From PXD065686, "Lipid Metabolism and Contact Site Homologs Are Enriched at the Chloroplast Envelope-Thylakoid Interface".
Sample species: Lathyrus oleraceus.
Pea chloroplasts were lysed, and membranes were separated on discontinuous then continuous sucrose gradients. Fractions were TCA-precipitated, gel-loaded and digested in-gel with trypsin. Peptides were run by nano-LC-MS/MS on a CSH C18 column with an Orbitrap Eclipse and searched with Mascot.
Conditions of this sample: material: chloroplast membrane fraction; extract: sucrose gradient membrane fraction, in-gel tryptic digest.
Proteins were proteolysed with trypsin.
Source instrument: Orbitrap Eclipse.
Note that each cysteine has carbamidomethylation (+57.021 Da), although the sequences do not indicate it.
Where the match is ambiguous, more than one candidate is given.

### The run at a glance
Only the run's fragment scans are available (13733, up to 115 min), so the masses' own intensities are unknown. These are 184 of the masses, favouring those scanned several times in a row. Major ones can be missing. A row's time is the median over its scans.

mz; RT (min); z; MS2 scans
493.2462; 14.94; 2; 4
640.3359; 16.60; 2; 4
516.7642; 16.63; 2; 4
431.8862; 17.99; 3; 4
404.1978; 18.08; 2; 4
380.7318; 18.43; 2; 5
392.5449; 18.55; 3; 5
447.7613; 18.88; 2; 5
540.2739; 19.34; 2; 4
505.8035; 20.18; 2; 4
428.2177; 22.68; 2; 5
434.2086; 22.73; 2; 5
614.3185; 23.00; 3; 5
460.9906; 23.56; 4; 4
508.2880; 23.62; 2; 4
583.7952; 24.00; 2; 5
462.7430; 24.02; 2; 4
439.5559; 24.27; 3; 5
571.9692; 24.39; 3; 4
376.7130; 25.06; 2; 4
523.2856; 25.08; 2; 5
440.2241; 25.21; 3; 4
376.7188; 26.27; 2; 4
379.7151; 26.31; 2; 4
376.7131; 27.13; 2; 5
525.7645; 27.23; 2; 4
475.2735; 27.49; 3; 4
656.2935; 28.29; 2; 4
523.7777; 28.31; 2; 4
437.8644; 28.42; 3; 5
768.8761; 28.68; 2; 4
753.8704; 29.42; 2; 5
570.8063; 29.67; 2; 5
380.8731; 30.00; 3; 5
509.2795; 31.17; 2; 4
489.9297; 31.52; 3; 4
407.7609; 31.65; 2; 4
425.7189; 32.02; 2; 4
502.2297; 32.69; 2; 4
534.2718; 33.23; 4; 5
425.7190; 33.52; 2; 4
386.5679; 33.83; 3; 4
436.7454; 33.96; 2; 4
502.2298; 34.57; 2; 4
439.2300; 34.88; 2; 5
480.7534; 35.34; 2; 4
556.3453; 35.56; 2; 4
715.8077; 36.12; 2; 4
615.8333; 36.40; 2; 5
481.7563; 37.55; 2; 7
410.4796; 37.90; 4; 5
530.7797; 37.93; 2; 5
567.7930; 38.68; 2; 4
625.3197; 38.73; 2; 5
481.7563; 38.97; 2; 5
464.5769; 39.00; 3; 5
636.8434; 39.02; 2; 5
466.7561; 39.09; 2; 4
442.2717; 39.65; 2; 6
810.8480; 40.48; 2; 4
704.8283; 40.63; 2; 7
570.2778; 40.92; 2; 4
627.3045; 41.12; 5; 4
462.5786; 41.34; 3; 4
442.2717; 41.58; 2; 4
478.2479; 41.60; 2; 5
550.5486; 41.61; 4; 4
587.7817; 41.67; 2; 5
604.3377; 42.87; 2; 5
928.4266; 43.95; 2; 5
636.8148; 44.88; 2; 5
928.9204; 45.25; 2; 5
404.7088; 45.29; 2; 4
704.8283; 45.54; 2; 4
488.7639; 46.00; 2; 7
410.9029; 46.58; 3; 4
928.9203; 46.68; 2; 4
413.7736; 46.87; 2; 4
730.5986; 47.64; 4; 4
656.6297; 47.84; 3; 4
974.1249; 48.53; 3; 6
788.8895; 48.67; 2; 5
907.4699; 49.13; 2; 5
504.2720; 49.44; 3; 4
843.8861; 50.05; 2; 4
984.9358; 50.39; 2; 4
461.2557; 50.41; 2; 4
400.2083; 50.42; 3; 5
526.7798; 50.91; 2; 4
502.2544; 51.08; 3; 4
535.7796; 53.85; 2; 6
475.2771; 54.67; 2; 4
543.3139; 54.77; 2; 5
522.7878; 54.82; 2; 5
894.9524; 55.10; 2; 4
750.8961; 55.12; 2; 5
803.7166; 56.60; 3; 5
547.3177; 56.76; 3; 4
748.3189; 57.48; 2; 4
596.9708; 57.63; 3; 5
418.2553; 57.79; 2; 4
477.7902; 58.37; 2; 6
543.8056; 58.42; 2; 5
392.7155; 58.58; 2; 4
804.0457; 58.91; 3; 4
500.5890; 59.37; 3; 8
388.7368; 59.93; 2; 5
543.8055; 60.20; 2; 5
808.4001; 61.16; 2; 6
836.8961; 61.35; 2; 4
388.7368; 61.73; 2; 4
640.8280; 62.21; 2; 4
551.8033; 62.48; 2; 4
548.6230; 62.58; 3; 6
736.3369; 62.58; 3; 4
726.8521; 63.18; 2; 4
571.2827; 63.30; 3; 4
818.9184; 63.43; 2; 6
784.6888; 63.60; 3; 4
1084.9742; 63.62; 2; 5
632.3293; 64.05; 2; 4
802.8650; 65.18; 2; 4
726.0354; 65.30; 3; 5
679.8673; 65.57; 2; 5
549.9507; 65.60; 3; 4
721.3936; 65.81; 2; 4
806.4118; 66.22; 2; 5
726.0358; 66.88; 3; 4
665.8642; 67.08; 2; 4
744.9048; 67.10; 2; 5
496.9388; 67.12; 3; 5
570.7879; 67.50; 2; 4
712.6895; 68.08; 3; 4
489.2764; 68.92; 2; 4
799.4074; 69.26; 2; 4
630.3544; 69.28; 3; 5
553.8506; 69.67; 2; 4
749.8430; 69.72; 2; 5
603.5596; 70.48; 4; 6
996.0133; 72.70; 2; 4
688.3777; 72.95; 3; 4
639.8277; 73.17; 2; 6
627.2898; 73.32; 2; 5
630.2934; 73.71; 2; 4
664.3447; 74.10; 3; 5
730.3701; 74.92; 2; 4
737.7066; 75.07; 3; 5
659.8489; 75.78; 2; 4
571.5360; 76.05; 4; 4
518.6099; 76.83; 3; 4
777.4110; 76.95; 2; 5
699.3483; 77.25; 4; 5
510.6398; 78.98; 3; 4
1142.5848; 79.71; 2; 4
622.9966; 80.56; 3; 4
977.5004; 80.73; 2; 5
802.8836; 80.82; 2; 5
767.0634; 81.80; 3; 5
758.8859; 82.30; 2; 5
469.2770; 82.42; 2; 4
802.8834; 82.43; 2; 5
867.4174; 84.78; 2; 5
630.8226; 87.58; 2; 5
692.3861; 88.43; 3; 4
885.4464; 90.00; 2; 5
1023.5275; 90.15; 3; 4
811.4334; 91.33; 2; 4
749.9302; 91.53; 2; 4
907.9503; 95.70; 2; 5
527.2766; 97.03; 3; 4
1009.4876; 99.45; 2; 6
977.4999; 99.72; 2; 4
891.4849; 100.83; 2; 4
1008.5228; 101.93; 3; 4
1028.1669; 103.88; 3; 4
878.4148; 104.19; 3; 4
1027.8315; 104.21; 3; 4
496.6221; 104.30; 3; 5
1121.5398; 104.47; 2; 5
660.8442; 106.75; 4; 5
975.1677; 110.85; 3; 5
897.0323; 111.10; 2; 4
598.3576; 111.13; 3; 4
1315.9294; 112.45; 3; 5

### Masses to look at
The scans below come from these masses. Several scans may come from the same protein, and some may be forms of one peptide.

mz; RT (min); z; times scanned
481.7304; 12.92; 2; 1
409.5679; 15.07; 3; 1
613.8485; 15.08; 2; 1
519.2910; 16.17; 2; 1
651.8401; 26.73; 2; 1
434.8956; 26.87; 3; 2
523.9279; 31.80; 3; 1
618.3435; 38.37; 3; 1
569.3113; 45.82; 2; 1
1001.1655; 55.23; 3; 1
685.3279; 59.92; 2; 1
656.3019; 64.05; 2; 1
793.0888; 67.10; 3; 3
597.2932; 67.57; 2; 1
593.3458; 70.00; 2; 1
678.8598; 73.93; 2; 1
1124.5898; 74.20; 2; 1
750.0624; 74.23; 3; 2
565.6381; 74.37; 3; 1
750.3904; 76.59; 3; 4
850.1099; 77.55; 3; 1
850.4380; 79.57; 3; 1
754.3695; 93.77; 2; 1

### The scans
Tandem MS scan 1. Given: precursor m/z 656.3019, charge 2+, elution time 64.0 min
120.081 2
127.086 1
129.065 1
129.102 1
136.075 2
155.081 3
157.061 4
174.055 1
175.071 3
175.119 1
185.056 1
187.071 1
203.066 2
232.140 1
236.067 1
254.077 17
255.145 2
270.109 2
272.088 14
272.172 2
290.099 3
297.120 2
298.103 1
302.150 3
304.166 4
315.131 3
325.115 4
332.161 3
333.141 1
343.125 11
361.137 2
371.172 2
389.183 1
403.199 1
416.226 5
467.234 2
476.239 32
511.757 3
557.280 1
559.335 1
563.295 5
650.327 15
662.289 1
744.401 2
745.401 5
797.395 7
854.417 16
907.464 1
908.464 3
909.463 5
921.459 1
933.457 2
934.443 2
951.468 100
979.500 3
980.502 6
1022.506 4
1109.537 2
What each peak is: nothing assigned
First choice: unassigned

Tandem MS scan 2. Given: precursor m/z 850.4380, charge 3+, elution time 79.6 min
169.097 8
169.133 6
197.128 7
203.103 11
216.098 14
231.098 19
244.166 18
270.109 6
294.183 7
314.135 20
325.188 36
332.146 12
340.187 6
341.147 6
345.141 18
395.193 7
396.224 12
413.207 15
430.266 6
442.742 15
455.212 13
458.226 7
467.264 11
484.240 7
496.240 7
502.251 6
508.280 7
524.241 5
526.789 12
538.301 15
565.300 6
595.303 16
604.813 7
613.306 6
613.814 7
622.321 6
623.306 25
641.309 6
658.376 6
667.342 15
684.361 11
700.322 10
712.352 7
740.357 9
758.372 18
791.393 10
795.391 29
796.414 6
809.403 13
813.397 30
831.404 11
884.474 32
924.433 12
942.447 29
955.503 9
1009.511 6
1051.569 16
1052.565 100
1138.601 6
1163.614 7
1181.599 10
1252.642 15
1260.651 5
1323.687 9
What each peak is:
y2 +PK: 244.17
y4 +SV: 430.27
y6 +IN[+0.9840]: 658.38
y8 +PE: 884.47
y8²⁺: 442.74
y9 +A: 955.50
y10 +P: 1052.57
y10²⁺: 526.79
y11 +E: 1181.60
y12 +A: 1252.64
y13 +A: 1323.69
b2 +TE: 231.10
b3 +T: 332.15
b5 +VA: 502.25
b8 +ESI: 831.40
b3-H2O: 314.14
b4-H2O: 413.21
b5-H2O: 484.24
b7-H2O: 700.32
b8-H2O: 813.40
b10-H2O: 1009.51
a2: 203.10
int PA: 169.10
int PV-CO: 169.13
int PV: 197.13
int PVQ: 325.19
int PEI: 340.19
int EPAP: 395.19
int PVQA: 396.22
int PEIN[+0.9840]: 455.21
int PVQAA: 467.26
int PAPEI: 508.28
int PVQAAA: 538.30
int PAPEIN[+0.9840]: 623.31
First choice: TETVAESIPVQAAAEPAPEIN[+0.9840]SVPK (confidence 0.98)

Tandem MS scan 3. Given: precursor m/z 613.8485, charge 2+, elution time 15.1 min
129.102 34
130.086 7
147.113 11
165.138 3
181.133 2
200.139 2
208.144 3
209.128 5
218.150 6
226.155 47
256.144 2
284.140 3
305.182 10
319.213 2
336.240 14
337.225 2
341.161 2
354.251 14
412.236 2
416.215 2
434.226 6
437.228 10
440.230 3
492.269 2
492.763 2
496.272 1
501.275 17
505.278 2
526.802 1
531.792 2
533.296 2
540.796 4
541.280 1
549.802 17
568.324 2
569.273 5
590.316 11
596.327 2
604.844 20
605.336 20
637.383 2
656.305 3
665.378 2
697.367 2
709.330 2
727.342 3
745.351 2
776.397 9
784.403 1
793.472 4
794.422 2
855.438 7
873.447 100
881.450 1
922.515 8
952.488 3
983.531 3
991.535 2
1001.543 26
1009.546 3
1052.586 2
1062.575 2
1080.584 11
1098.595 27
What each peak is:
y1 +K: 147.11
y2 +A: 218.15
y3 +S: 305.18
y4 +E: 434.23
y5 +V: 533.30
y6 +G: 590.32
y7 +W: 776.40
y8 +P: 873.45
y8²⁺: 437.23
y9 +K: 1001.54
y9²⁺: 501.28
y10 +P: 1098.60
y10²⁺: 549.80
b2 +KP: 226.16
b3 +K: 354.25
b5 +PW: 637.38
b7 +GV: 793.47
b8 +E: 922.52
b9 +S: 1009.55
b9²⁺: 505.28
b10 +A: 1080.58
b10²⁺: 540.80
y1-H2O: 129.10
y1-NH3: 130.09
y2-H2O: 200.14
y4-H2O: 416.22
y8-H2O: 855.44
y9-H2O: 983.53
y9-H2O²⁺: 492.27
y9-NH3²⁺: 492.76
b2-H2O: 208.14
b2-NH3: 209.13
b3-H2O: 336.24
b3-NH3: 337.23
b9-H2O: 991.54
b9-H2O²⁺: 496.27
b10-H2O: 1062.58
b10-H2O²⁺: 531.79
a10: 1052.59
parent-H2O²⁺: 604.84
parent-NH3²⁺: 605.34
int PW-CO: 256.14
int PW: 284.14
int PWG: 341.16
int KPW: 412.24
int PWGV: 440.23
int PWGVE: 569.27
int PWGVES: 656.31
int PKPWGV: 665.38
First choice: KPKPWGVESAK (confidence 0.99)

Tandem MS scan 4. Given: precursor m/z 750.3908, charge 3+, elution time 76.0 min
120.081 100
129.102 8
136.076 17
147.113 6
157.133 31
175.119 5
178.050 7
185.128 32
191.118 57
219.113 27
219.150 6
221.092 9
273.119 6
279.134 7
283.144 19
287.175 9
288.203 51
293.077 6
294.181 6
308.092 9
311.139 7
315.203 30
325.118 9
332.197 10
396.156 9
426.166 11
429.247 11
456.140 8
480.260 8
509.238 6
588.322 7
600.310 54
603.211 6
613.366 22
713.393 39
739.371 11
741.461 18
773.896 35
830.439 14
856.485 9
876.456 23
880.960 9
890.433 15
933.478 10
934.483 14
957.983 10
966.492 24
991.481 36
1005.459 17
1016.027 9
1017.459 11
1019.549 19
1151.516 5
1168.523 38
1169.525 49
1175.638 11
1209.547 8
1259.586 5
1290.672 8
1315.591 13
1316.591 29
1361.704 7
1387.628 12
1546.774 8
What each peak is:
y1 +R: 175.12
y2 +L: 288.20
y5 +PLD: 613.37
y6 +K: 741.46
y7 +D: 856.49
y8 +Y: 1019.55
y10 +GV: 1175.64
y10²⁺: 588.32
y11 +N[+0.9840]: 1290.67
y12 +A: 1361.70
y14 +GQ: 1546.77
y14²⁺: 773.90
y15²⁺ +I: 830.44
y16²⁺ +T: 880.96
y18²⁺ +GN: 966.49
y19²⁺ +V: 1016.03
b2 +AF: 219.11
y18-NH3²⁺: 957.98
a2: 191.12
int GNT: 273.12
immonium F: 120.08
immonium Y: 136.08
First choice: AFVGNTIGQAN[+0.9840]GVYDKPLDLR (confidence 0.99)

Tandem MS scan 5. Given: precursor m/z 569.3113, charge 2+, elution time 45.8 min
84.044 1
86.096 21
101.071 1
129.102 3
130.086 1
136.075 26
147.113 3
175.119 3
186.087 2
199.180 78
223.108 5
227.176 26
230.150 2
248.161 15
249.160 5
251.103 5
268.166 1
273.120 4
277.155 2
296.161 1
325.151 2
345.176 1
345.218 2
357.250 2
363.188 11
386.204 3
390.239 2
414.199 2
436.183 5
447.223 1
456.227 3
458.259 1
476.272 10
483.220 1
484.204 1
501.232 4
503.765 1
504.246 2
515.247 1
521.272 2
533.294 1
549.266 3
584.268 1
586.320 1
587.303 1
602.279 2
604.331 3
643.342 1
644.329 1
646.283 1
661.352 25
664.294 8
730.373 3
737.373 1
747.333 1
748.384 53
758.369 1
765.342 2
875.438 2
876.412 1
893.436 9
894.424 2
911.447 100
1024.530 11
What each peak is:
y1 +K: 147.11
y2 +T: 248.16
y3 +D: 363.19
y4 +L: 476.27
y5 +Q: 604.33
y6 +G: 661.35
y7 +S: 748.38
y8 +Y: 911.45
y8²⁺: 456.23
y9 +L: 1024.53
b2 +LL: 227.18
b3 +Y: 390.24
y1-H2O: 129.10
y1-NH3: 130.09
y2-H2O: 230.15
y3-H2O: 345.18
y4-H2O: 458.26
y5-H2O: 586.32
y5-NH3: 587.30
y6-H2O: 643.34
y7-H2O: 730.37
y8-H2O: 893.44
y8-NH3: 894.42
y8-H2O²⁺: 447.22
y9-H2O²⁺: 503.77
a2: 199.18
int GQ: 186.09
int YS-CO: 223.11
int LY-CO: 249.16
int YS: 251.10
int SGQ: 273.12
int LY: 277.16
int SGQL: 386.20
int GQLD: 414.20
int YSGQ: 436.18
immonium Q-NH3: 84.04
immonium L/I: 86.10
immonium Q: 101.07
immonium Y: 136.08
First choice: LLYSGQLDTK (confidence 0.99)

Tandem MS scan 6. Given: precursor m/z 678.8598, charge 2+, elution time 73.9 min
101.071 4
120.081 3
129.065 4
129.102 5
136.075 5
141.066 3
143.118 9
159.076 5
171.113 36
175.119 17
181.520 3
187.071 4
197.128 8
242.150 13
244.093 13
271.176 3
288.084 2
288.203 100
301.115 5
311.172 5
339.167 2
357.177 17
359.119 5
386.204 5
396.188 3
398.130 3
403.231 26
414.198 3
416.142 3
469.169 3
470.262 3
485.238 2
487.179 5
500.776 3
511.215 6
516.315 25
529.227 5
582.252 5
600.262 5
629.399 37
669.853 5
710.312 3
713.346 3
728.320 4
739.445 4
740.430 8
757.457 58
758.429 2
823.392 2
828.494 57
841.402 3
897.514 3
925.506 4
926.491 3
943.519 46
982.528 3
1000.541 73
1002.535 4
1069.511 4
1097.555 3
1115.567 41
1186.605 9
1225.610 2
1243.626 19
What each peak is:
y1 +R: 175.12
y2 +I: 288.20
y3 +D: 403.23
y4 +L: 516.32
y5 +L: 629.40
y6 +Q: 757.46
y7 +A: 828.49
y8 +N[+0.9840]: 943.52
y9 +G: 1000.54
y9²⁺: 500.78
y10 +D: 1115.57
y11 +A: 1186.61
y12 +G: 1243.63
b2 +LG: 171.11
b3 +A: 242.15
b4 +D: 357.18
b5 +G: 414.20
b6 +N[+0.9840]: 529.23
b7 +A: 600.26
b8 +Q: 728.32
b9 +L: 841.40
b11 +LD: 1069.51
y2-NH3: 271.18
y3-NH3: 386.20
y6-H2O: 739.45
y6-NH3: 740.43
y8-H2O: 925.51
y8-NH3: 926.49
y9-H2O: 982.53
y10-H2O: 1097.56
y12-H2O: 1225.61
b4-H2O: 339.17
b5-H2O: 396.19
b6-H2O: 511.22
b7-H2O: 582.25
b8-H2O: 710.31
b9-H2O: 823.39
a2: 143.12
parent-H2O²⁺: 669.85
int GA: 129.07
int AD-CO: 159.08
int AD: 187.07
int GAD: 244.09
int DGN[+0.9840]: 288.08
int GADG: 301.12
int ADGN[+0.9840]: 359.12
int QLLD: 470.26
immonium Q: 101.07
First choice: LGADGN[+0.9840]AQLLDIR (confidence 0.99)

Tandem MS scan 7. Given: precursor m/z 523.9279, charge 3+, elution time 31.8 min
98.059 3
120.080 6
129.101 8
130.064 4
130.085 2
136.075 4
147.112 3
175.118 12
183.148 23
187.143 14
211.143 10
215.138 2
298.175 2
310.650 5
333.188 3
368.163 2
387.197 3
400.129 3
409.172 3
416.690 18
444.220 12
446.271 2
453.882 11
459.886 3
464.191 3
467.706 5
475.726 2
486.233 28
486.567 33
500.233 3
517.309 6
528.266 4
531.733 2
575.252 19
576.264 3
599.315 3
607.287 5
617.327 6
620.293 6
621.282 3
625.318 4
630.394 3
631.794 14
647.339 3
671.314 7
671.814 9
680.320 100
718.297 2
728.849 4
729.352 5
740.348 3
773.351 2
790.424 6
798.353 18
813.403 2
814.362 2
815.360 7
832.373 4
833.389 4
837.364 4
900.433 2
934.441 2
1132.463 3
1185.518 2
What each peak is:
y1 +R: 175.12
y3 +CE: 464.19
y4 +R: 620.29
y4²⁺: 310.65
y5²⁺ +N[+0.9840]: 368.16
y6 +P: 832.37
y6²⁺: 416.69
y8²⁺ +TE: 531.73
y9²⁺ +S: 575.25
y10²⁺ +L: 631.79
y11²⁺ +P: 680.32
y11³⁺: 453.88
y12²⁺ +P: 728.85
y12³⁺: 486.23
b2 +LP: 211.14
y5-NH3: 718.30
y6-H2O: 814.36
y9-NH3: 1132.46
y11-H2O²⁺: 671.31
a2: 183.15
int PLS: 298.18
int PLSTE: 528.27
int PPLSTE: 625.32
y12³⁺+i: 486.57
y11-H2O²⁺+i: 671.81
y12²⁺+i: 729.35
First choice: LPPLSTEPN[+0.9840]RCER (confidence 0.99)

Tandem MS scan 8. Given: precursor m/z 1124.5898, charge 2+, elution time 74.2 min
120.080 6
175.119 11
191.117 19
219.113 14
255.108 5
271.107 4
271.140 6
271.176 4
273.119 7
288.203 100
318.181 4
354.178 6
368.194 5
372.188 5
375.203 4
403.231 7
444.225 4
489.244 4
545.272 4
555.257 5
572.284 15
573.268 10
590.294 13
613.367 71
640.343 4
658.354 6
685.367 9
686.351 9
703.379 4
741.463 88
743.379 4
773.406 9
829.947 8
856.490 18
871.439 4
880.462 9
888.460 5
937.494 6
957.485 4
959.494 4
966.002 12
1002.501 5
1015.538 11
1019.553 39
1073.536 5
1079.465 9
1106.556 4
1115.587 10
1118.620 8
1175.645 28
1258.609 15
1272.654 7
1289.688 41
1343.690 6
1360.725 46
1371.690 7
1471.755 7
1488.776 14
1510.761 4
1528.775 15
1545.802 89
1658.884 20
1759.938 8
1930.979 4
Relative to scan 4, this peptide measures about 0.99 Da lighter. The peaks in common include scan 4's b2, y1, y2, y5, y6, y7, y8 and y10. Moved by the same mass, divided by the ion's charge: scan 4's y11 to 1289.69, y12 to 1360.73, y14 to 1545.80, y14²⁺ to 773.41, y15²⁺ to 829.95.
What each peak is:
y1 +R: 175.12
y2 +L: 288.20
y3 +D: 403.23
y5 +PL: 613.37
y6 +K: 741.46
y7 +D: 856.49
y8 +Y: 1019.55
y9 +V: 1118.62
y10 +G: 1175.65
y11 +N: 1289.69
y12 +A: 1360.73
y13 +Q: 1488.78
y14 +G: 1545.80
y14²⁺: 773.41
y15 +I: 1658.88
y15²⁺: 829.95
y16 +T: 1759.94
y17²⁺ +N: 937.49
y18²⁺ +G: 966.00
y19²⁺ +V: 1015.54
b2 +AF: 219.11
b3 +V: 318.18
b4 +G: 375.20
b5 +N: 489.24
b6 +T: 590.29
b7 +I: 703.38
b9 +GQ: 888.46
b10 +A: 959.49
b11 +N: 1073.54
y2-NH3: 271.18
y11-NH3: 1272.65
y12-NH3: 1343.69
y13-NH3: 1471.76
y14-NH3: 1528.78
y18-NH3²⁺: 957.49
b6-H2O: 572.28
b6-NH3: 573.27
b7-H2O: 685.37
b7-NH3: 686.35
b8-NH3: 743.38
b9-NH3: 871.44
a2: 191.12
parent-H2O²⁺: 1115.59
int GNT-H2O: 255.11
int VGN: 271.14
int GNT: 273.12
int VGNT: 372.19
immonium F: 120.08
First choice: AFVGNTIGQANGVYDKPLDLR (confidence 0.99)

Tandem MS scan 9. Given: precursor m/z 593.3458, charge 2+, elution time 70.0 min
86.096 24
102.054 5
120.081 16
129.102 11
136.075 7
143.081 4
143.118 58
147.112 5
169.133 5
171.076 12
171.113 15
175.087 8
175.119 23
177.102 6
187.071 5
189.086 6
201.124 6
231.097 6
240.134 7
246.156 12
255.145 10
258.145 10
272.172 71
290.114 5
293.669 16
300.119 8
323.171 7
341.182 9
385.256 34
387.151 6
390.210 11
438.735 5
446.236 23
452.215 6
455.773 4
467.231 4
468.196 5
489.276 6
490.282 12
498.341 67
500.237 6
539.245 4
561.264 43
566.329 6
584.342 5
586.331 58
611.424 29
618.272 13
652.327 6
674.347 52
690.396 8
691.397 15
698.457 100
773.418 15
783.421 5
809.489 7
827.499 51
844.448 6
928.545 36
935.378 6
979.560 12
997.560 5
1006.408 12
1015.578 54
What each peak is:
y1 +R: 175.12
y2 +P: 272.17
y3 +L: 385.26
y4 +L: 498.34
y5 +L: 611.42
y6 +S: 698.46
y2-NH3: 255.15
b8-H2O: 783.42
parent-H2O²⁺: 584.34
immonium L/I: 86.10
First choice: ATSDLSLLLPR (confidence 0.99)

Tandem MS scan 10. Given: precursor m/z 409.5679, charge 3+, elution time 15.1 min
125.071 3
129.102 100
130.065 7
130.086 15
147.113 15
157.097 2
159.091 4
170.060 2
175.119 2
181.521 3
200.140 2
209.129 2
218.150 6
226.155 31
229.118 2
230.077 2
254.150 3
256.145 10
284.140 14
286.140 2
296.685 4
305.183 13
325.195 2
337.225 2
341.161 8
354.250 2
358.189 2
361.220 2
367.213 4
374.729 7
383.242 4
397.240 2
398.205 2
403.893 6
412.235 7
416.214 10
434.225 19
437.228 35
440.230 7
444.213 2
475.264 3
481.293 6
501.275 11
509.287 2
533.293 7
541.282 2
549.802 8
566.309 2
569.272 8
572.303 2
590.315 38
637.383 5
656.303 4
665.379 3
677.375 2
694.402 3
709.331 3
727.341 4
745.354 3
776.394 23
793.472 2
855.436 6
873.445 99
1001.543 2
Same neutral mass as scan 3, at another charge and at about the same time. Shared peaks include scan 3's y5, y6, y7, y8, y8²⁺, y9, y9²⁺ and y10²⁺.
What each peak is:
y1 +K: 147.11
y2 +A: 218.15
y3 +S: 305.18
y4 +E: 434.23
y5 +V: 533.29
y6 +G: 590.32
y7 +W: 776.39
y8 +P: 873.45
y8²⁺: 437.23
y9 +K: 1001.54
y9²⁺: 501.28
y10²⁺ +P: 549.80
b2 +KP: 226.16
b3 +K: 354.25
b5 +PW: 637.38
b6 +G: 694.40
b7 +V: 793.47
b7²⁺: 397.24
y1-H2O: 129.10
y1-NH3: 130.09
y2-H2O: 200.14
y4-H2O: 416.21
y6-H2O: 572.30
y8-H2O: 855.44
b2-NH3: 209.13
b3-NH3: 337.23
b6-NH3: 677.38
parent-NH3³⁺: 403.89
int GV: 157.10
int VE: 229.12
int PW-CO: 256.15
int PW: 284.14
int GVE: 286.14
int PWG: 341.16
int KPW: 412.24
int PWGV: 440.23
int PKPW: 509.29
int PKPWG: 566.31
int PWGVE: 569.27
int PWGVES: 656.30
int PKPWGV: 665.38
immonium W: 159.09
First choice: KPKPWGVESAK (confidence 0.99)

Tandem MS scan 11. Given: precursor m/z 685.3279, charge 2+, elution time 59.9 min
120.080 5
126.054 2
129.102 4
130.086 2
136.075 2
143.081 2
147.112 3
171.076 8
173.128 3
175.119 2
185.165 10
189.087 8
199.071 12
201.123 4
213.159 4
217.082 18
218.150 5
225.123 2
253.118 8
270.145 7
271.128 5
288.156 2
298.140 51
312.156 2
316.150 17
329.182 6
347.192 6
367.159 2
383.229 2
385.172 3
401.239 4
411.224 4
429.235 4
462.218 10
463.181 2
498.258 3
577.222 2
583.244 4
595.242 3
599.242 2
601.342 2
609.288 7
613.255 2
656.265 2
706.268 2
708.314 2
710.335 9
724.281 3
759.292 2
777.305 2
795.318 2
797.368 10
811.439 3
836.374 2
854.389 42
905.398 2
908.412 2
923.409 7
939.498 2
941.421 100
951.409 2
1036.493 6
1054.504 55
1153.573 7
What each peak is:
y1 +K: 147.11
y2 +A: 218.15
y3 +E: 347.19
y4 +D: 462.22
y5 +F: 609.29
y6 +T: 710.34
y7 +S: 797.37
y8 +G: 854.39
y9 +S: 941.42
y10 +L: 1054.50
y11 +V: 1153.57
b2 +N[+0.9840]T: 217.08
b3 +V: 316.15
b4 +L: 429.24
y1-H2O: 129.10
y1-NH3: 130.09
y2-NH3: 201.12
y3-H2O: 329.18
y8-H2O: 836.37
y9-H2O: 923.41
y10-H2O: 1036.49
b2-H2O: 199.07
b3-H2O: 298.14
b4-H2O: 411.22
b5-H2O: 498.26
a2: 189.09
a3: 288.16
a4: 401.24
int VL-CO: 185.17
int VL: 213.16
int FDEA: 463.18
immonium F: 120.08
First choice: N[+0.9840]TVLSGSTFDEAK (confidence 0.99)

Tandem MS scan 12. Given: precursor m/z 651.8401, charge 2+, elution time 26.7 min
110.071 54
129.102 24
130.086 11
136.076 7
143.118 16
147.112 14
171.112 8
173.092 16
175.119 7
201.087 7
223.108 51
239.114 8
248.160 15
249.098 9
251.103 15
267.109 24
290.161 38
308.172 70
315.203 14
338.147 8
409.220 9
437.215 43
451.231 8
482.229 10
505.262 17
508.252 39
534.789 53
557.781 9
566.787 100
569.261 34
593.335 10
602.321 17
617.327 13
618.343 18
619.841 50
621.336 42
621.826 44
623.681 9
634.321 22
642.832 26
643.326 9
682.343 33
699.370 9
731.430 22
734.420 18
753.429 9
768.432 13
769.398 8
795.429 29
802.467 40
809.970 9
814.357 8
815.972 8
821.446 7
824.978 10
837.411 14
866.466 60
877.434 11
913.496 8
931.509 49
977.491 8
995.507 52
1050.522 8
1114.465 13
What each peak is:
y1 +K: 147.11
y2 +T: 248.16
y4 +SM[+15.9949]: 482.23
y5 +S: 569.26
y6 +I: 682.34
y7 +L: 795.43
y8 +A: 866.47
y9 +E: 995.51
y10²⁺ +H: 566.79
b2 +GI: 171.11
b3 +H: 308.17
b4 +E: 437.22
b5 +A: 508.25
b6 +L: 621.34
b7 +I: 734.42
b8 +S: 821.45
y1-H2O: 129.10
y1-NH3: 130.09
y5-CH4SO: 505.26
y6-CH4SO: 618.34
y7-CH4SO: 731.43
y8-CH4SO: 802.47
y9-CH4SO: 931.51
y9-H2O: 977.49
y10-CH4SO²⁺: 534.79
y10-H2O²⁺: 557.78
b3-H2O: 290.16
a2: 143.12
a4: 409.22
parent-CH4SO²⁺: 619.84
parent-H2O²⁺: 642.83
parent-NH3²⁺: 643.33
int EA-CO: 173.09
int EA: 201.09
int HE-CO: 239.11
int HE-H2O: 249.10
int HE: 267.11
int HEA: 338.15
int IHEA: 451.23
immonium H: 110.07
First choice: GIHEALISSM[+15.9949]TK (confidence 0.99)

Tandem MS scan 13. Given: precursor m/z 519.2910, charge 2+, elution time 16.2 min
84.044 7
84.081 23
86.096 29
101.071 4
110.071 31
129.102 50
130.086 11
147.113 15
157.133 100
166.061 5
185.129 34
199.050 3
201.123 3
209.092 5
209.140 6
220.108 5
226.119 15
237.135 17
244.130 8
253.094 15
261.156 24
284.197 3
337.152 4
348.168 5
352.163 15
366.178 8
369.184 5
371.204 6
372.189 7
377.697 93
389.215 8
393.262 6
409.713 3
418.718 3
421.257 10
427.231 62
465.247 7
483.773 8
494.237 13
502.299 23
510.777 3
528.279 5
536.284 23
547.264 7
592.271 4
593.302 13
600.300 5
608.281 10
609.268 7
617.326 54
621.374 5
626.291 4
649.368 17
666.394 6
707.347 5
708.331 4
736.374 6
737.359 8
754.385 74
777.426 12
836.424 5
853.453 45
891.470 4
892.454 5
What each peak is:
y1 +K: 147.11
y2 +N: 261.16
y3 +Q: 389.22
y4 +L: 502.30
y5 +D: 617.33
y6 +H: 754.39
y6²⁺: 377.70
y7 +V: 853.45
y7²⁺: 427.23
y8²⁺ +I: 483.77
b2 +AI: 185.13
b3 +V: 284.20
b4 +H: 421.26
b5 +D: 536.28
b6 +L: 649.37
b7 +Q: 777.43
b8 +N: 891.47
y1-H2O: 129.10
y1-NH3: 130.09
y2-NH3: 244.13
y3-H2O: 371.20
y3-NH3: 372.19
y5-NH3: 600.30
y6-H2O: 736.37
y6-NH3: 737.36
y6-NH3²⁺: 369.18
y7-NH3: 836.42
y7-NH3²⁺: 418.72
a2: 157.13
a4: 393.26
a6: 621.37
parent-NH3²⁺: 510.78
int VH-CO: 209.14
int VH: 237.14
int HD: 253.09
int VHD: 352.16
int HDL: 366.18
int IVHD: 465.25
int HDLQ: 494.24
immonium Q-NH3: 84.04
immonium K-NH3: 84.08
immonium L/I: 86.10
immonium Q: 101.07
immonium H: 110.07
First choice: AIVHDLQNK (confidence 0.99)

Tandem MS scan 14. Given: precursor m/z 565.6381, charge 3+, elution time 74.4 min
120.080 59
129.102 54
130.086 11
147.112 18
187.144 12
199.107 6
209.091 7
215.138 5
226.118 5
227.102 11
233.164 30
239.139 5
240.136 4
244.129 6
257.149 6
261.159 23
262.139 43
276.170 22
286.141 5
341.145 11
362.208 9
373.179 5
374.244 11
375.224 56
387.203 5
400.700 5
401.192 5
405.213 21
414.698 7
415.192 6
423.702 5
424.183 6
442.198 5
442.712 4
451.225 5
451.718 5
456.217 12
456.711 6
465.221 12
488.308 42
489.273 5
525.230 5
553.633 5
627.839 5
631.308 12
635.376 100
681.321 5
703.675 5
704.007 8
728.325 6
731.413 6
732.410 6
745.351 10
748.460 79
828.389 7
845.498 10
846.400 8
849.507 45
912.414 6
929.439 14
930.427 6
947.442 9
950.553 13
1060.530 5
What each peak is:
y1 +K: 147.11
y2 +D: 262.14
y3 +L: 375.22
y4 +I: 488.31
y5 +F: 635.38
y6 +L: 748.46
y7 +T: 849.51
y8 +T: 950.55
b2 +FK: 276.17
b3 +E: 405.21
b5 +PE: 631.31
b6 +N: 745.35
b6²⁺: 373.18
b7 +T: 846.40
b7²⁺: 423.70
b8 +T: 947.44
b9 +L: 1060.53
y1-H2O: 129.10
y1-NH3: 130.09
y2-H2O: 244.13
b3-H2O: 387.20
b6-NH3: 728.33
b7-H2O: 828.39
b7-H2O²⁺: 414.70
b7-NH3²⁺: 415.19
b8-H2O: 929.44
b8-NH3: 930.43
b8-H2O²⁺: 465.22
int TL-CO: 187.14
int EP-CO: 199.11
int EP-H2O: 209.09
int TL: 215.14
int EP: 227.10
int LF-CO: 233.16
int LF: 261.16
int PEN: 341.15
int TLF: 362.21
int LFI: 374.24
int FILD: 489.27
immonium F: 120.08
First choice: FKEPENTTLFILDK (confidence 0.99)

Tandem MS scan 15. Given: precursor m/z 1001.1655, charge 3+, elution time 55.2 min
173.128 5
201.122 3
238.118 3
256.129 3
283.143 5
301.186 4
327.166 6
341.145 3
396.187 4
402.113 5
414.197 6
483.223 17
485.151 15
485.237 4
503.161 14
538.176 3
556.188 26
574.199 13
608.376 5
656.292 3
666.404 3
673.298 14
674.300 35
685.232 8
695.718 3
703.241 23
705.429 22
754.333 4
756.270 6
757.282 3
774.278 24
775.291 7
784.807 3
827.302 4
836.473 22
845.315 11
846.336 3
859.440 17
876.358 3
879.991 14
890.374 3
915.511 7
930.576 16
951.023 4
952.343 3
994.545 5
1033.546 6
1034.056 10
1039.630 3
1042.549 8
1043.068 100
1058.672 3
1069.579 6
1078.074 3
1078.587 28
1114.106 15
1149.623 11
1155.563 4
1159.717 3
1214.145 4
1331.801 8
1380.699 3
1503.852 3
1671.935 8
What each peak is: nothing assigned
First choice: unidentified

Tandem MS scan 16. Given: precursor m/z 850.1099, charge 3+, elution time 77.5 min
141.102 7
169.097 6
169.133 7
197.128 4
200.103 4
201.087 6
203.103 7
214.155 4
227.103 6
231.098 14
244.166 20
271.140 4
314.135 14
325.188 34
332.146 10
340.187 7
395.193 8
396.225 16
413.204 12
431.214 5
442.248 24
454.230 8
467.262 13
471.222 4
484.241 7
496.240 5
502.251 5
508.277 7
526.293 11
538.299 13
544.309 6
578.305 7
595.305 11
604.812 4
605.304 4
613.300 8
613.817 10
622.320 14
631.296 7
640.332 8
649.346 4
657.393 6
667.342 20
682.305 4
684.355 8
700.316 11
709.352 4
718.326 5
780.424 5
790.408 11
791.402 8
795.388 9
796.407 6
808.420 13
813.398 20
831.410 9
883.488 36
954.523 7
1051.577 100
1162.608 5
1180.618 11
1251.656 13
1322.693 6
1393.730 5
Relative to scan 2, this peptide measures about 0.98 Da lighter. The peaks in common include that scan's b2, b3, b5, b8 and y2. Shifted by that mass, divided by the ion's charge: that scan's y6 to 657.39, y8 to 883.49, y8²⁺ to 442.25, y9 to 954.52, y10 to 1051.58.
What each peak is:
y2 +PK: 244.17
y5 +NSV: 544.31
y6 +I: 657.39
y8 +PE: 883.49
y8²⁺: 442.25
y9 +A: 954.52
y10 +P: 1051.58
y10²⁺: 526.29
y11 +E: 1180.62
y12 +A: 1251.66
y13 +A: 1322.69
y14 +A: 1393.73
b2 +TE: 231.10
b3 +T: 332.15
b4 +V: 431.21
b5 +A: 502.25
b6 +E: 631.30
b7 +S: 718.33
b8 +I: 831.41
y11-H2O: 1162.61
b3-H2O: 314.14
b4-H2O: 413.20
b5-H2O: 484.24
b7-H2O: 700.32
b8-H2O: 813.40
a2: 203.10
int PA-CO: 141.10
int PA: 169.10
int PV-CO: 169.13
int PV: 197.13
int QA: 200.10
int AE: 201.09
int EP: 227.10
int QAA: 271.14
int PVQ: 325.19
int PEI: 340.19
int EPAP: 395.19
int PVQA: 396.23
int PEIN: 454.23
int PVQAA: 467.26
int PAPEI: 508.28
int PVQAAA: 538.30
int PAPEIN: 622.32
int PEINSV: 640.33
First choice: TETVAESIPVQAAAEPAPEINSVPK (confidence 0.99)

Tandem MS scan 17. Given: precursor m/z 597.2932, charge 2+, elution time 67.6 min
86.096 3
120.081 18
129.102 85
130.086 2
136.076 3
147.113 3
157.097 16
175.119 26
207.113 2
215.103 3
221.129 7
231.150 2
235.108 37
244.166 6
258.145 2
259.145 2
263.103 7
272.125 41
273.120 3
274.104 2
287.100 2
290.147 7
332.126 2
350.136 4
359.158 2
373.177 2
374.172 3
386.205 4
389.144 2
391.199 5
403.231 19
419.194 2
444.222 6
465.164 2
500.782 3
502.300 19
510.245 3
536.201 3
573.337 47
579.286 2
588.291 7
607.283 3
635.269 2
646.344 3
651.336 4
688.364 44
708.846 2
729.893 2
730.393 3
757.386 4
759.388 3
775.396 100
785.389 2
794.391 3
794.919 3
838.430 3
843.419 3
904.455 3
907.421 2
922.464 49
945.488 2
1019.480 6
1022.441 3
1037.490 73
What each peak is:
y1 +R: 175.12
y2 +D: 290.15
y3 +L: 403.23
y4 +V: 502.30
y5 +A: 573.34
y6 +N[+0.9840]: 688.36
y7 +S: 775.40
y8 +F: 922.46
y9 +D: 1037.49
b2 +GV: 157.10
b3 +D: 272.13
b4 +F: 419.19
y2-NH3: 273.12
y3-NH3: 386.21
y7-H2O: 757.39
y9-H2O²⁺: 510.25
a2: 129.10
a4: 391.20
parent-H2O²⁺: 588.29
int FS-CO: 207.11
int VD: 215.10
int FS: 235.11
int DF: 263.10
int SN[+0.9840]A: 274.10
int DFS-H2O: 332.13
int DFS: 350.14
int DFSN[+0.9840]: 465.16
immonium L/I: 86.10
immonium F: 120.08
First choice: GVDFSN[+0.9840]AVLDR (confidence 0.99)

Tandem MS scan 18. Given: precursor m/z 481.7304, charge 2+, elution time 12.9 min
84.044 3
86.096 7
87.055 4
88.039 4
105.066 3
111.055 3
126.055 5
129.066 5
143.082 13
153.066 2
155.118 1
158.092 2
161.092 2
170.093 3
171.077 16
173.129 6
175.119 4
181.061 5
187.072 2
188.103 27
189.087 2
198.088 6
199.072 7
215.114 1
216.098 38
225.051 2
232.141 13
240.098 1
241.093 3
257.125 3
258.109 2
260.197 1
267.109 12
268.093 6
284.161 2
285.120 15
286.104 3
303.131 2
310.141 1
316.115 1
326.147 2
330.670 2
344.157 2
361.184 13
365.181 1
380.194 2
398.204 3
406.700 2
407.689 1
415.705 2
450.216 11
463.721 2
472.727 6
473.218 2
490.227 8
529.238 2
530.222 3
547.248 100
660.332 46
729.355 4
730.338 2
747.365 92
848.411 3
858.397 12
What each peak is:
y1 +R: 175.12
y2 +G: 232.14
y3 +E: 361.18
y4 +E: 490.23
y5 +G: 547.25
y6 +I: 660.33
y6²⁺: 330.67
y7 +S: 747.37
y8 +T: 848.41
b2 +NT: 216.10
b3 +S: 303.13
y1-NH3: 158.09
y2-NH3: 215.11
y3-NH3: 344.16
y5-H2O: 529.24
y5-NH3: 530.22
y7-H2O: 729.36
y7-NH3: 730.34
y7-H2O²⁺: 365.18
y8-H2O²⁺: 415.71
b2-H2O: 198.09
b2-NH3: 199.07
b3-H2O: 285.12
b3-NH3: 286.10
b4-H2O: 398.20
a1: 87.06
a2: 188.10
parent-H2O²⁺: 472.73
parent-NH3²⁺: 473.22
int TS-CO: 161.09
int TS-H2O: 171.08
int GE: 187.07
int TS: 189.09
int GEE: 316.12
immonium E-H2O: 84.04
immonium L/I: 86.10
First choice: NTSIGEEGR (confidence 0.99)

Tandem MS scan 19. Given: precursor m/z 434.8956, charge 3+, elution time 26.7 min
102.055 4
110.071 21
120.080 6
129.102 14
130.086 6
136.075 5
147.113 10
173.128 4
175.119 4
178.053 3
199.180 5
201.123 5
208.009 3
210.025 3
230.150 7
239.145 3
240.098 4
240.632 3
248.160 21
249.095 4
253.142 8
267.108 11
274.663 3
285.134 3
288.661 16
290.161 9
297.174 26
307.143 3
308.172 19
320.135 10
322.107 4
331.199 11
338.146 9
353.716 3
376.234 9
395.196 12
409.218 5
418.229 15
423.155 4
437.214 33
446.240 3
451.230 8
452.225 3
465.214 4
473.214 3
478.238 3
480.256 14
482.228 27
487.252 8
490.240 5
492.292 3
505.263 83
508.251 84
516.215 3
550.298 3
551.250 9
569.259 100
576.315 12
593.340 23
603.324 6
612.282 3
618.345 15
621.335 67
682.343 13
Same neutral mass as scan 12, in a different charge state and at about the same time. Recurring here: that scan's b4, b5, b6, y1, y2, y4, y5 and y6.
What each peak is:
y1 +K: 147.11
y2 +T: 248.16
y3 +M[+15.9949]: 395.20
y4 +S: 482.23
y5 +S: 569.26
y5²⁺: 285.13
y6 +I: 682.34
b3 +GIH: 308.17
b4 +E: 437.21
b5 +A: 508.25
b6 +L: 621.34
y1-H2O: 129.10
y1-NH3: 130.09
y2-H2O: 230.15
y3-CH4SO: 331.20
y4-CH4SO: 418.23
y5-CH4SO: 505.26
y5-H2O: 551.25
y6-CH4SO: 618.35
b3-H2O: 290.16
b5-H2O: 490.24
b6-H2O: 603.32
a4: 409.22
a5: 480.26
a6: 593.34
int IS-CO: 173.13
int IS: 201.12
int HE: 267.11
int HEA-H2O: 320.14
int SSM[+15.9949]: 322.11
int HEA: 338.15
int SSM[+15.9949]T: 423.16
int IHEA: 451.23
immonium E: 102.06
immonium H: 110.07
First choice: GIHEALISSM[+15.9949]TK (confidence 0.99)

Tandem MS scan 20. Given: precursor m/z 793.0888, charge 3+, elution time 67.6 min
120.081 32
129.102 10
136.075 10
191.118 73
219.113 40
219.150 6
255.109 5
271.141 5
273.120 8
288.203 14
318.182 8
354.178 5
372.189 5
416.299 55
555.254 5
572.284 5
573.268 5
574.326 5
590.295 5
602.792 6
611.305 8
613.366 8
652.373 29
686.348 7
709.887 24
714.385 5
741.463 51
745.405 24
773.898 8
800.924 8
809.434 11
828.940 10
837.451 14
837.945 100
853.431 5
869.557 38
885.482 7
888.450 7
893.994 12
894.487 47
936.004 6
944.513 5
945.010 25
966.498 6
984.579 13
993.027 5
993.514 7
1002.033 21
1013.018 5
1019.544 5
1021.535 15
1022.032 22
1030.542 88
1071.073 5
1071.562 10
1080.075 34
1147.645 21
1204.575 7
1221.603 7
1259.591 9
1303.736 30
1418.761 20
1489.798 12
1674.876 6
Against scan 4, this peptide measures about 128.09 Da heavier. The peaks in common include that scan's b2. Moved by the same mass: scan 4's y2 to 416.30 (y3 here), y5 to 741.46 (y6 here), y6 to 869.56 (y7 here), y7 to 984.58 (y8 here), y8 to 1147.65 (y9 here).
What each peak is:
y3 +LRK: 416.30
y6 +PLD: 741.46
y7 +K: 869.56
y8 +D: 984.58
y9 +Y: 1147.65
y9²⁺: 574.33
y11 +GV: 1303.74
y11²⁺: 652.37
y12 +N[+0.9840]: 1418.76
y12²⁺: 709.89
y13 +A: 1489.80
y13²⁺: 745.41
y14²⁺ +Q: 809.43
y15 +G: 1674.88
y15²⁺: 837.95
y16²⁺ +I: 894.49
y17²⁺ +T: 945.01
y18²⁺ +N: 1002.03
y19²⁺ +G: 1030.54
y20²⁺ +V: 1080.08
b2 +AF: 219.11
b3 +V: 318.18
b6 +GNT: 590.30
b9 +IGQ: 888.45
y1-H2O: 129.10
y14-NH3²⁺: 800.92
y15-H2O²⁺: 828.94
y16-H2O²⁺: 885.48
y17-H2O²⁺: 936.00
y18-H2O²⁺: 993.03
y18-NH3²⁺: 993.51
y19-H2O²⁺: 1021.54
y19-NH3²⁺: 1022.03
y20-H2O²⁺: 1071.07
y20-NH3²⁺: 1071.56
b6-H2O: 572.28
b6-NH3: 573.27
b7-NH3: 686.35
a2: 191.12
int GNT-H2O: 255.11
int VGN: 271.14
int GNT: 273.12
int VGNT: 372.19
immonium F: 120.08
immonium Y: 136.08
First choice: AFVGNTIGQAN[+0.9840]GVYDKPLDLRK (confidence 0.99)

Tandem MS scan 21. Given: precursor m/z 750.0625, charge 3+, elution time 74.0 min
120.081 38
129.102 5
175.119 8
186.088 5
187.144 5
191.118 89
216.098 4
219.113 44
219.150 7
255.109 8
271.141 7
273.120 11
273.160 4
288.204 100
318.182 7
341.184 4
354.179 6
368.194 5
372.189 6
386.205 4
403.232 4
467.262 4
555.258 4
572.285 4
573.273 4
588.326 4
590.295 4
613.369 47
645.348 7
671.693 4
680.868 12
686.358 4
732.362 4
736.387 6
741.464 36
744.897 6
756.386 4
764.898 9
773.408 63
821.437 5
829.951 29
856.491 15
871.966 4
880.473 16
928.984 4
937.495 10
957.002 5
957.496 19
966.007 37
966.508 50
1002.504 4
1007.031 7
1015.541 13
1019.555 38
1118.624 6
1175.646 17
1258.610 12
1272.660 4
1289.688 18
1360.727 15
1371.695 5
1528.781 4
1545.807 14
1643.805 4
The same neutral mass as scan 8, at another charge and at about the same time. Shared peaks include that scan's y11, y12, y14, y14²⁺, y15²⁺, y17²⁺, y18²⁺ and y19²⁺.
What each peak is:
y1 +R: 175.12
y2 +L: 288.20
y3 +D: 403.23
y5 +PL: 613.37
y6 +K: 741.46
y7 +D: 856.49
y8 +Y: 1019.56
y9 +V: 1118.62
y10 +G: 1175.65
y10²⁺: 588.33
y11 +N: 1289.69
y11²⁺: 645.35
y12 +A: 1360.73
y12²⁺: 680.87
y13²⁺ +Q: 744.90
y14 +G: 1545.81
y14²⁺: 773.41
y15²⁺ +I: 829.95
y16²⁺ +T: 880.47
y17²⁺ +N: 937.50
y18²⁺ +G: 966.01
y19²⁺ +V: 1015.54
b2 +AF: 219.11
b3 +V: 318.18
b6 +GNT: 590.30
y3-NH3: 386.21
y11-NH3: 1272.66
y13-NH3²⁺: 736.39
y14-NH3: 1528.78
y14-NH3²⁺: 764.90
y15-NH3²⁺: 821.44
y16-NH3²⁺: 871.97
y17-NH3²⁺: 928.98
y18-H2O²⁺: 957.00
y18-NH3²⁺: 957.50
y19-NH3²⁺: 1007.03
b6-H2O: 572.29
b6-NH3: 573.27
b7-NH3: 686.36
a2: 191.12
int GQ: 186.09
int NT: 216.10
int GNT-H2O: 255.11
int VGN: 271.14
int GNT: 273.12
int DKP: 341.18
int VGNT: 372.19
immonium F: 120.08
y18²⁺+i: 966.51
First choice: AFVGNTIGQANGVYDKPLDLR (confidence 0.99)

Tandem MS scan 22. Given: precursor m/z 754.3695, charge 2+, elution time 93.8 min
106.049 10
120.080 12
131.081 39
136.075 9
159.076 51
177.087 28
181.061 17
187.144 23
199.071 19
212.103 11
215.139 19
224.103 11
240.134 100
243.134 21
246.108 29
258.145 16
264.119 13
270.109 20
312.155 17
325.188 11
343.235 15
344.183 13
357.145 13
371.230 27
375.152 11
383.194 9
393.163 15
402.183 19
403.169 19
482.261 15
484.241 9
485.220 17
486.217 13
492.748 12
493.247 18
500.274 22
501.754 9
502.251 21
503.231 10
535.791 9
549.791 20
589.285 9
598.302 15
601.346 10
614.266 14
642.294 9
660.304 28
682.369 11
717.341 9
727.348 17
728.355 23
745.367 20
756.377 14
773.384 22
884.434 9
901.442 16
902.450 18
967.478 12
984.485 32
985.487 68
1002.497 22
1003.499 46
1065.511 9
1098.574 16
What each peak is:
y1 +S: 106.05
y2 +A: 177.09
y3 +S: 264.12
y4 +E: 393.16
b2 +AS: 159.08
b3 +V: 258.15
b4 +L: 371.23
b5 +E: 500.27
b6 +C: 660.30
b7 +I: 773.38
b8 +Q: 901.44
b9 +T: 1002.50
y3-H2O: 246.11
y4-H2O: 375.15
y6-H2O: 589.29
y7-H2O: 717.34
b3-H2O: 240.13
b5-H2O: 482.26
b6-H2O: 642.29
b8-NH3: 884.43
b9-H2O: 984.49
a2: 131.08
a4: 343.24
parent-H2O²⁺: 745.37
int TI-CO: 187.14
int TI: 215.14
int LE: 243.13
int TIE: 344.18
int CIQ: 402.18
int CIQT: 503.23
b8+i: 902.45
First choice: ASVLECIQTIESAS (confidence 0.99)

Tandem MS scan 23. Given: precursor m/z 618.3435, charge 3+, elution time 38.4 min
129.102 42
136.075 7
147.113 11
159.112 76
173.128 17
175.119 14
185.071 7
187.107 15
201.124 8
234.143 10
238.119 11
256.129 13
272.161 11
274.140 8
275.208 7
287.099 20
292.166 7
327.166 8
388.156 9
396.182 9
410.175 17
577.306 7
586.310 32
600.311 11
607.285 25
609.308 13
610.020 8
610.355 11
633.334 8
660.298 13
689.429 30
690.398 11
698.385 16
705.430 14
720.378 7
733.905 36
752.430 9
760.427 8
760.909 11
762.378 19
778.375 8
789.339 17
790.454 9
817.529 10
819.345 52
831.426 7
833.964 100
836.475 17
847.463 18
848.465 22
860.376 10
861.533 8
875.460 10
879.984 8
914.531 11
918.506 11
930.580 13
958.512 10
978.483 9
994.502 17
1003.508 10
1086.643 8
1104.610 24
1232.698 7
What each peak is:
y1 +K: 147.11
y2 +K: 275.21
y6: 689.43
y7 +K: 817.53
y10 +GDD: 1104.61
y11 +K: 1232.70
y12²⁺ +Y: 698.39
y13²⁺ +A: 733.91
y14²⁺ +I: 790.45
y15²⁺ +S: 833.96
b2 +SV: 187.11
b3 +S: 274.14
y1-H2O: 129.10
b3-H2O: 256.13
a2: 159.11
int SIA: 272.16
immonium Y: 136.08
First choice: SVSIAYKGDDKPGFLKK (confidence 0.99)

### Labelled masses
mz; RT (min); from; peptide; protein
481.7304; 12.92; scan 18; NTSIGEEGR; Thylakoid lumenal 17.4 kDa protein (A0A9D4WPU8)
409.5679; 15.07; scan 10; KPKPWGVESAK; Rhodanese-like domain-containing protein 4 (A0A9D5ARR1)
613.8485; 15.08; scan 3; KPKPWGVESAK; Rhodanese-like domain-containing protein 4 (A0A9D5ARR1)
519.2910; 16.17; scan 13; AIVHDLQNK; Large ribosomal subunit protein uL4c (A0A9D4XMU7)
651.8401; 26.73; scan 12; GIHEALISSM[+15.9949]TK; Uncharacterized protein (A0A9D4VKF0)
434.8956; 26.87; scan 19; GIHEALISSM[+15.9949]TK; Uncharacterized protein (A0A9D4VKF0)
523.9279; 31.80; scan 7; LPPLSTEPN[+0.9840]RCER; Thylakoid lumenal 17.4 kDa protein (A0A9D4WPU8)
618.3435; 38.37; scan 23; SVSIAYKGDDKPGFLKK; Rhodanese-like domain-containing protein 4 (A0A9D5ARR1)
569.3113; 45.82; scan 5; LLYSGQLDTK; Uncharacterized protein (A0A9D4VKF0)
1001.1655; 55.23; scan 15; no label; -
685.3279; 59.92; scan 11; N[+0.9840]TVLSGSTFDEAK; Thylakoid lumenal 17.4 kDa protein (A0A9D4WPU8)
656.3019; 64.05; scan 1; no label; -
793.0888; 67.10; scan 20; AFVGNTIGQAN[+0.9840]GVYDKPLDLRK; Thylakoid lumenal 17.4 kDa protein (A0A9D4WPU8)
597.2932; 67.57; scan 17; GVDFSN[+0.9840]AVLDR; Thylakoid lumenal 17.4 kDa protein (A0A9D4WPU8)
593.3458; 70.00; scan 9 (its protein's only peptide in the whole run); ATSDLSLLLPR; Uncharacterized protein (A0A9D4WGZ2) (rests on one peptide)
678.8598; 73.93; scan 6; LGADGN[+0.9840]AQLLDIR; Rhodanese-like domain-containing protein 4 (A0A9D5ARR1)
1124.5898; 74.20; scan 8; AFVGNTIGQANGVYDKPLDLR; Thylakoid lumenal 17.4 kDa protein (A0A9D4WPU8)
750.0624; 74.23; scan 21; AFVGNTIGQANGVYDKPLDLR; Thylakoid lumenal 17.4 kDa protein (A0A9D4WPU8)
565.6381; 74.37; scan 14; FKEPENTTLFILDK; Rhodanese-like domain-containing protein 4 (A0A9D5ARR1)
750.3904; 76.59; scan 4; AFVGNTIGQAN[+0.9840]GVYDKPLDLR; Thylakoid lumenal 17.4 kDa protein (A0A9D4WPU8)
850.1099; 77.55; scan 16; TETVAESIPVQAAAEPAPEINSVPK; Rhodanese-like domain-containing protein 4 (A0A9D5ARR1)
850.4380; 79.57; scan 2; TETVAESIPVQAAAEPAPEIN[+0.9840]SVPK; Rhodanese-like domain-containing protein 4 (A0A9D5ARR1)
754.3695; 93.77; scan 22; ASVLECIQTIESAS; Uncharacterized protein (A0A9D4VKF0)

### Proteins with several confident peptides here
- Scans 2, 3, 6, 10, 14, 16 and 23: 5 peptides of Rhodanese-like domain-containing protein 4 (KIW84_045442, A0A9D5ARR1). These scans cover residues 133-143, 149-161, 181-197, 202-215 and 433-457 of its 492 residues.
- Scans 4, 7, 8, 11, 17, 18, 20 and 21: 6 peptides of Thylakoid lumenal 17.4 kDa protein (KIW84_052352, A0A9D4WPU8). These scans cover residues 87-121, 168-178, 193-205 and 227-235 of its 241 residues.
- Scans 5, 12, 19 and 22: 3 peptides of Uncharacterized protein (KIW84_071393, A0A9D4VKF0). These scans cover residues 229-238, 307-318 and 320-333 of its 333 residues.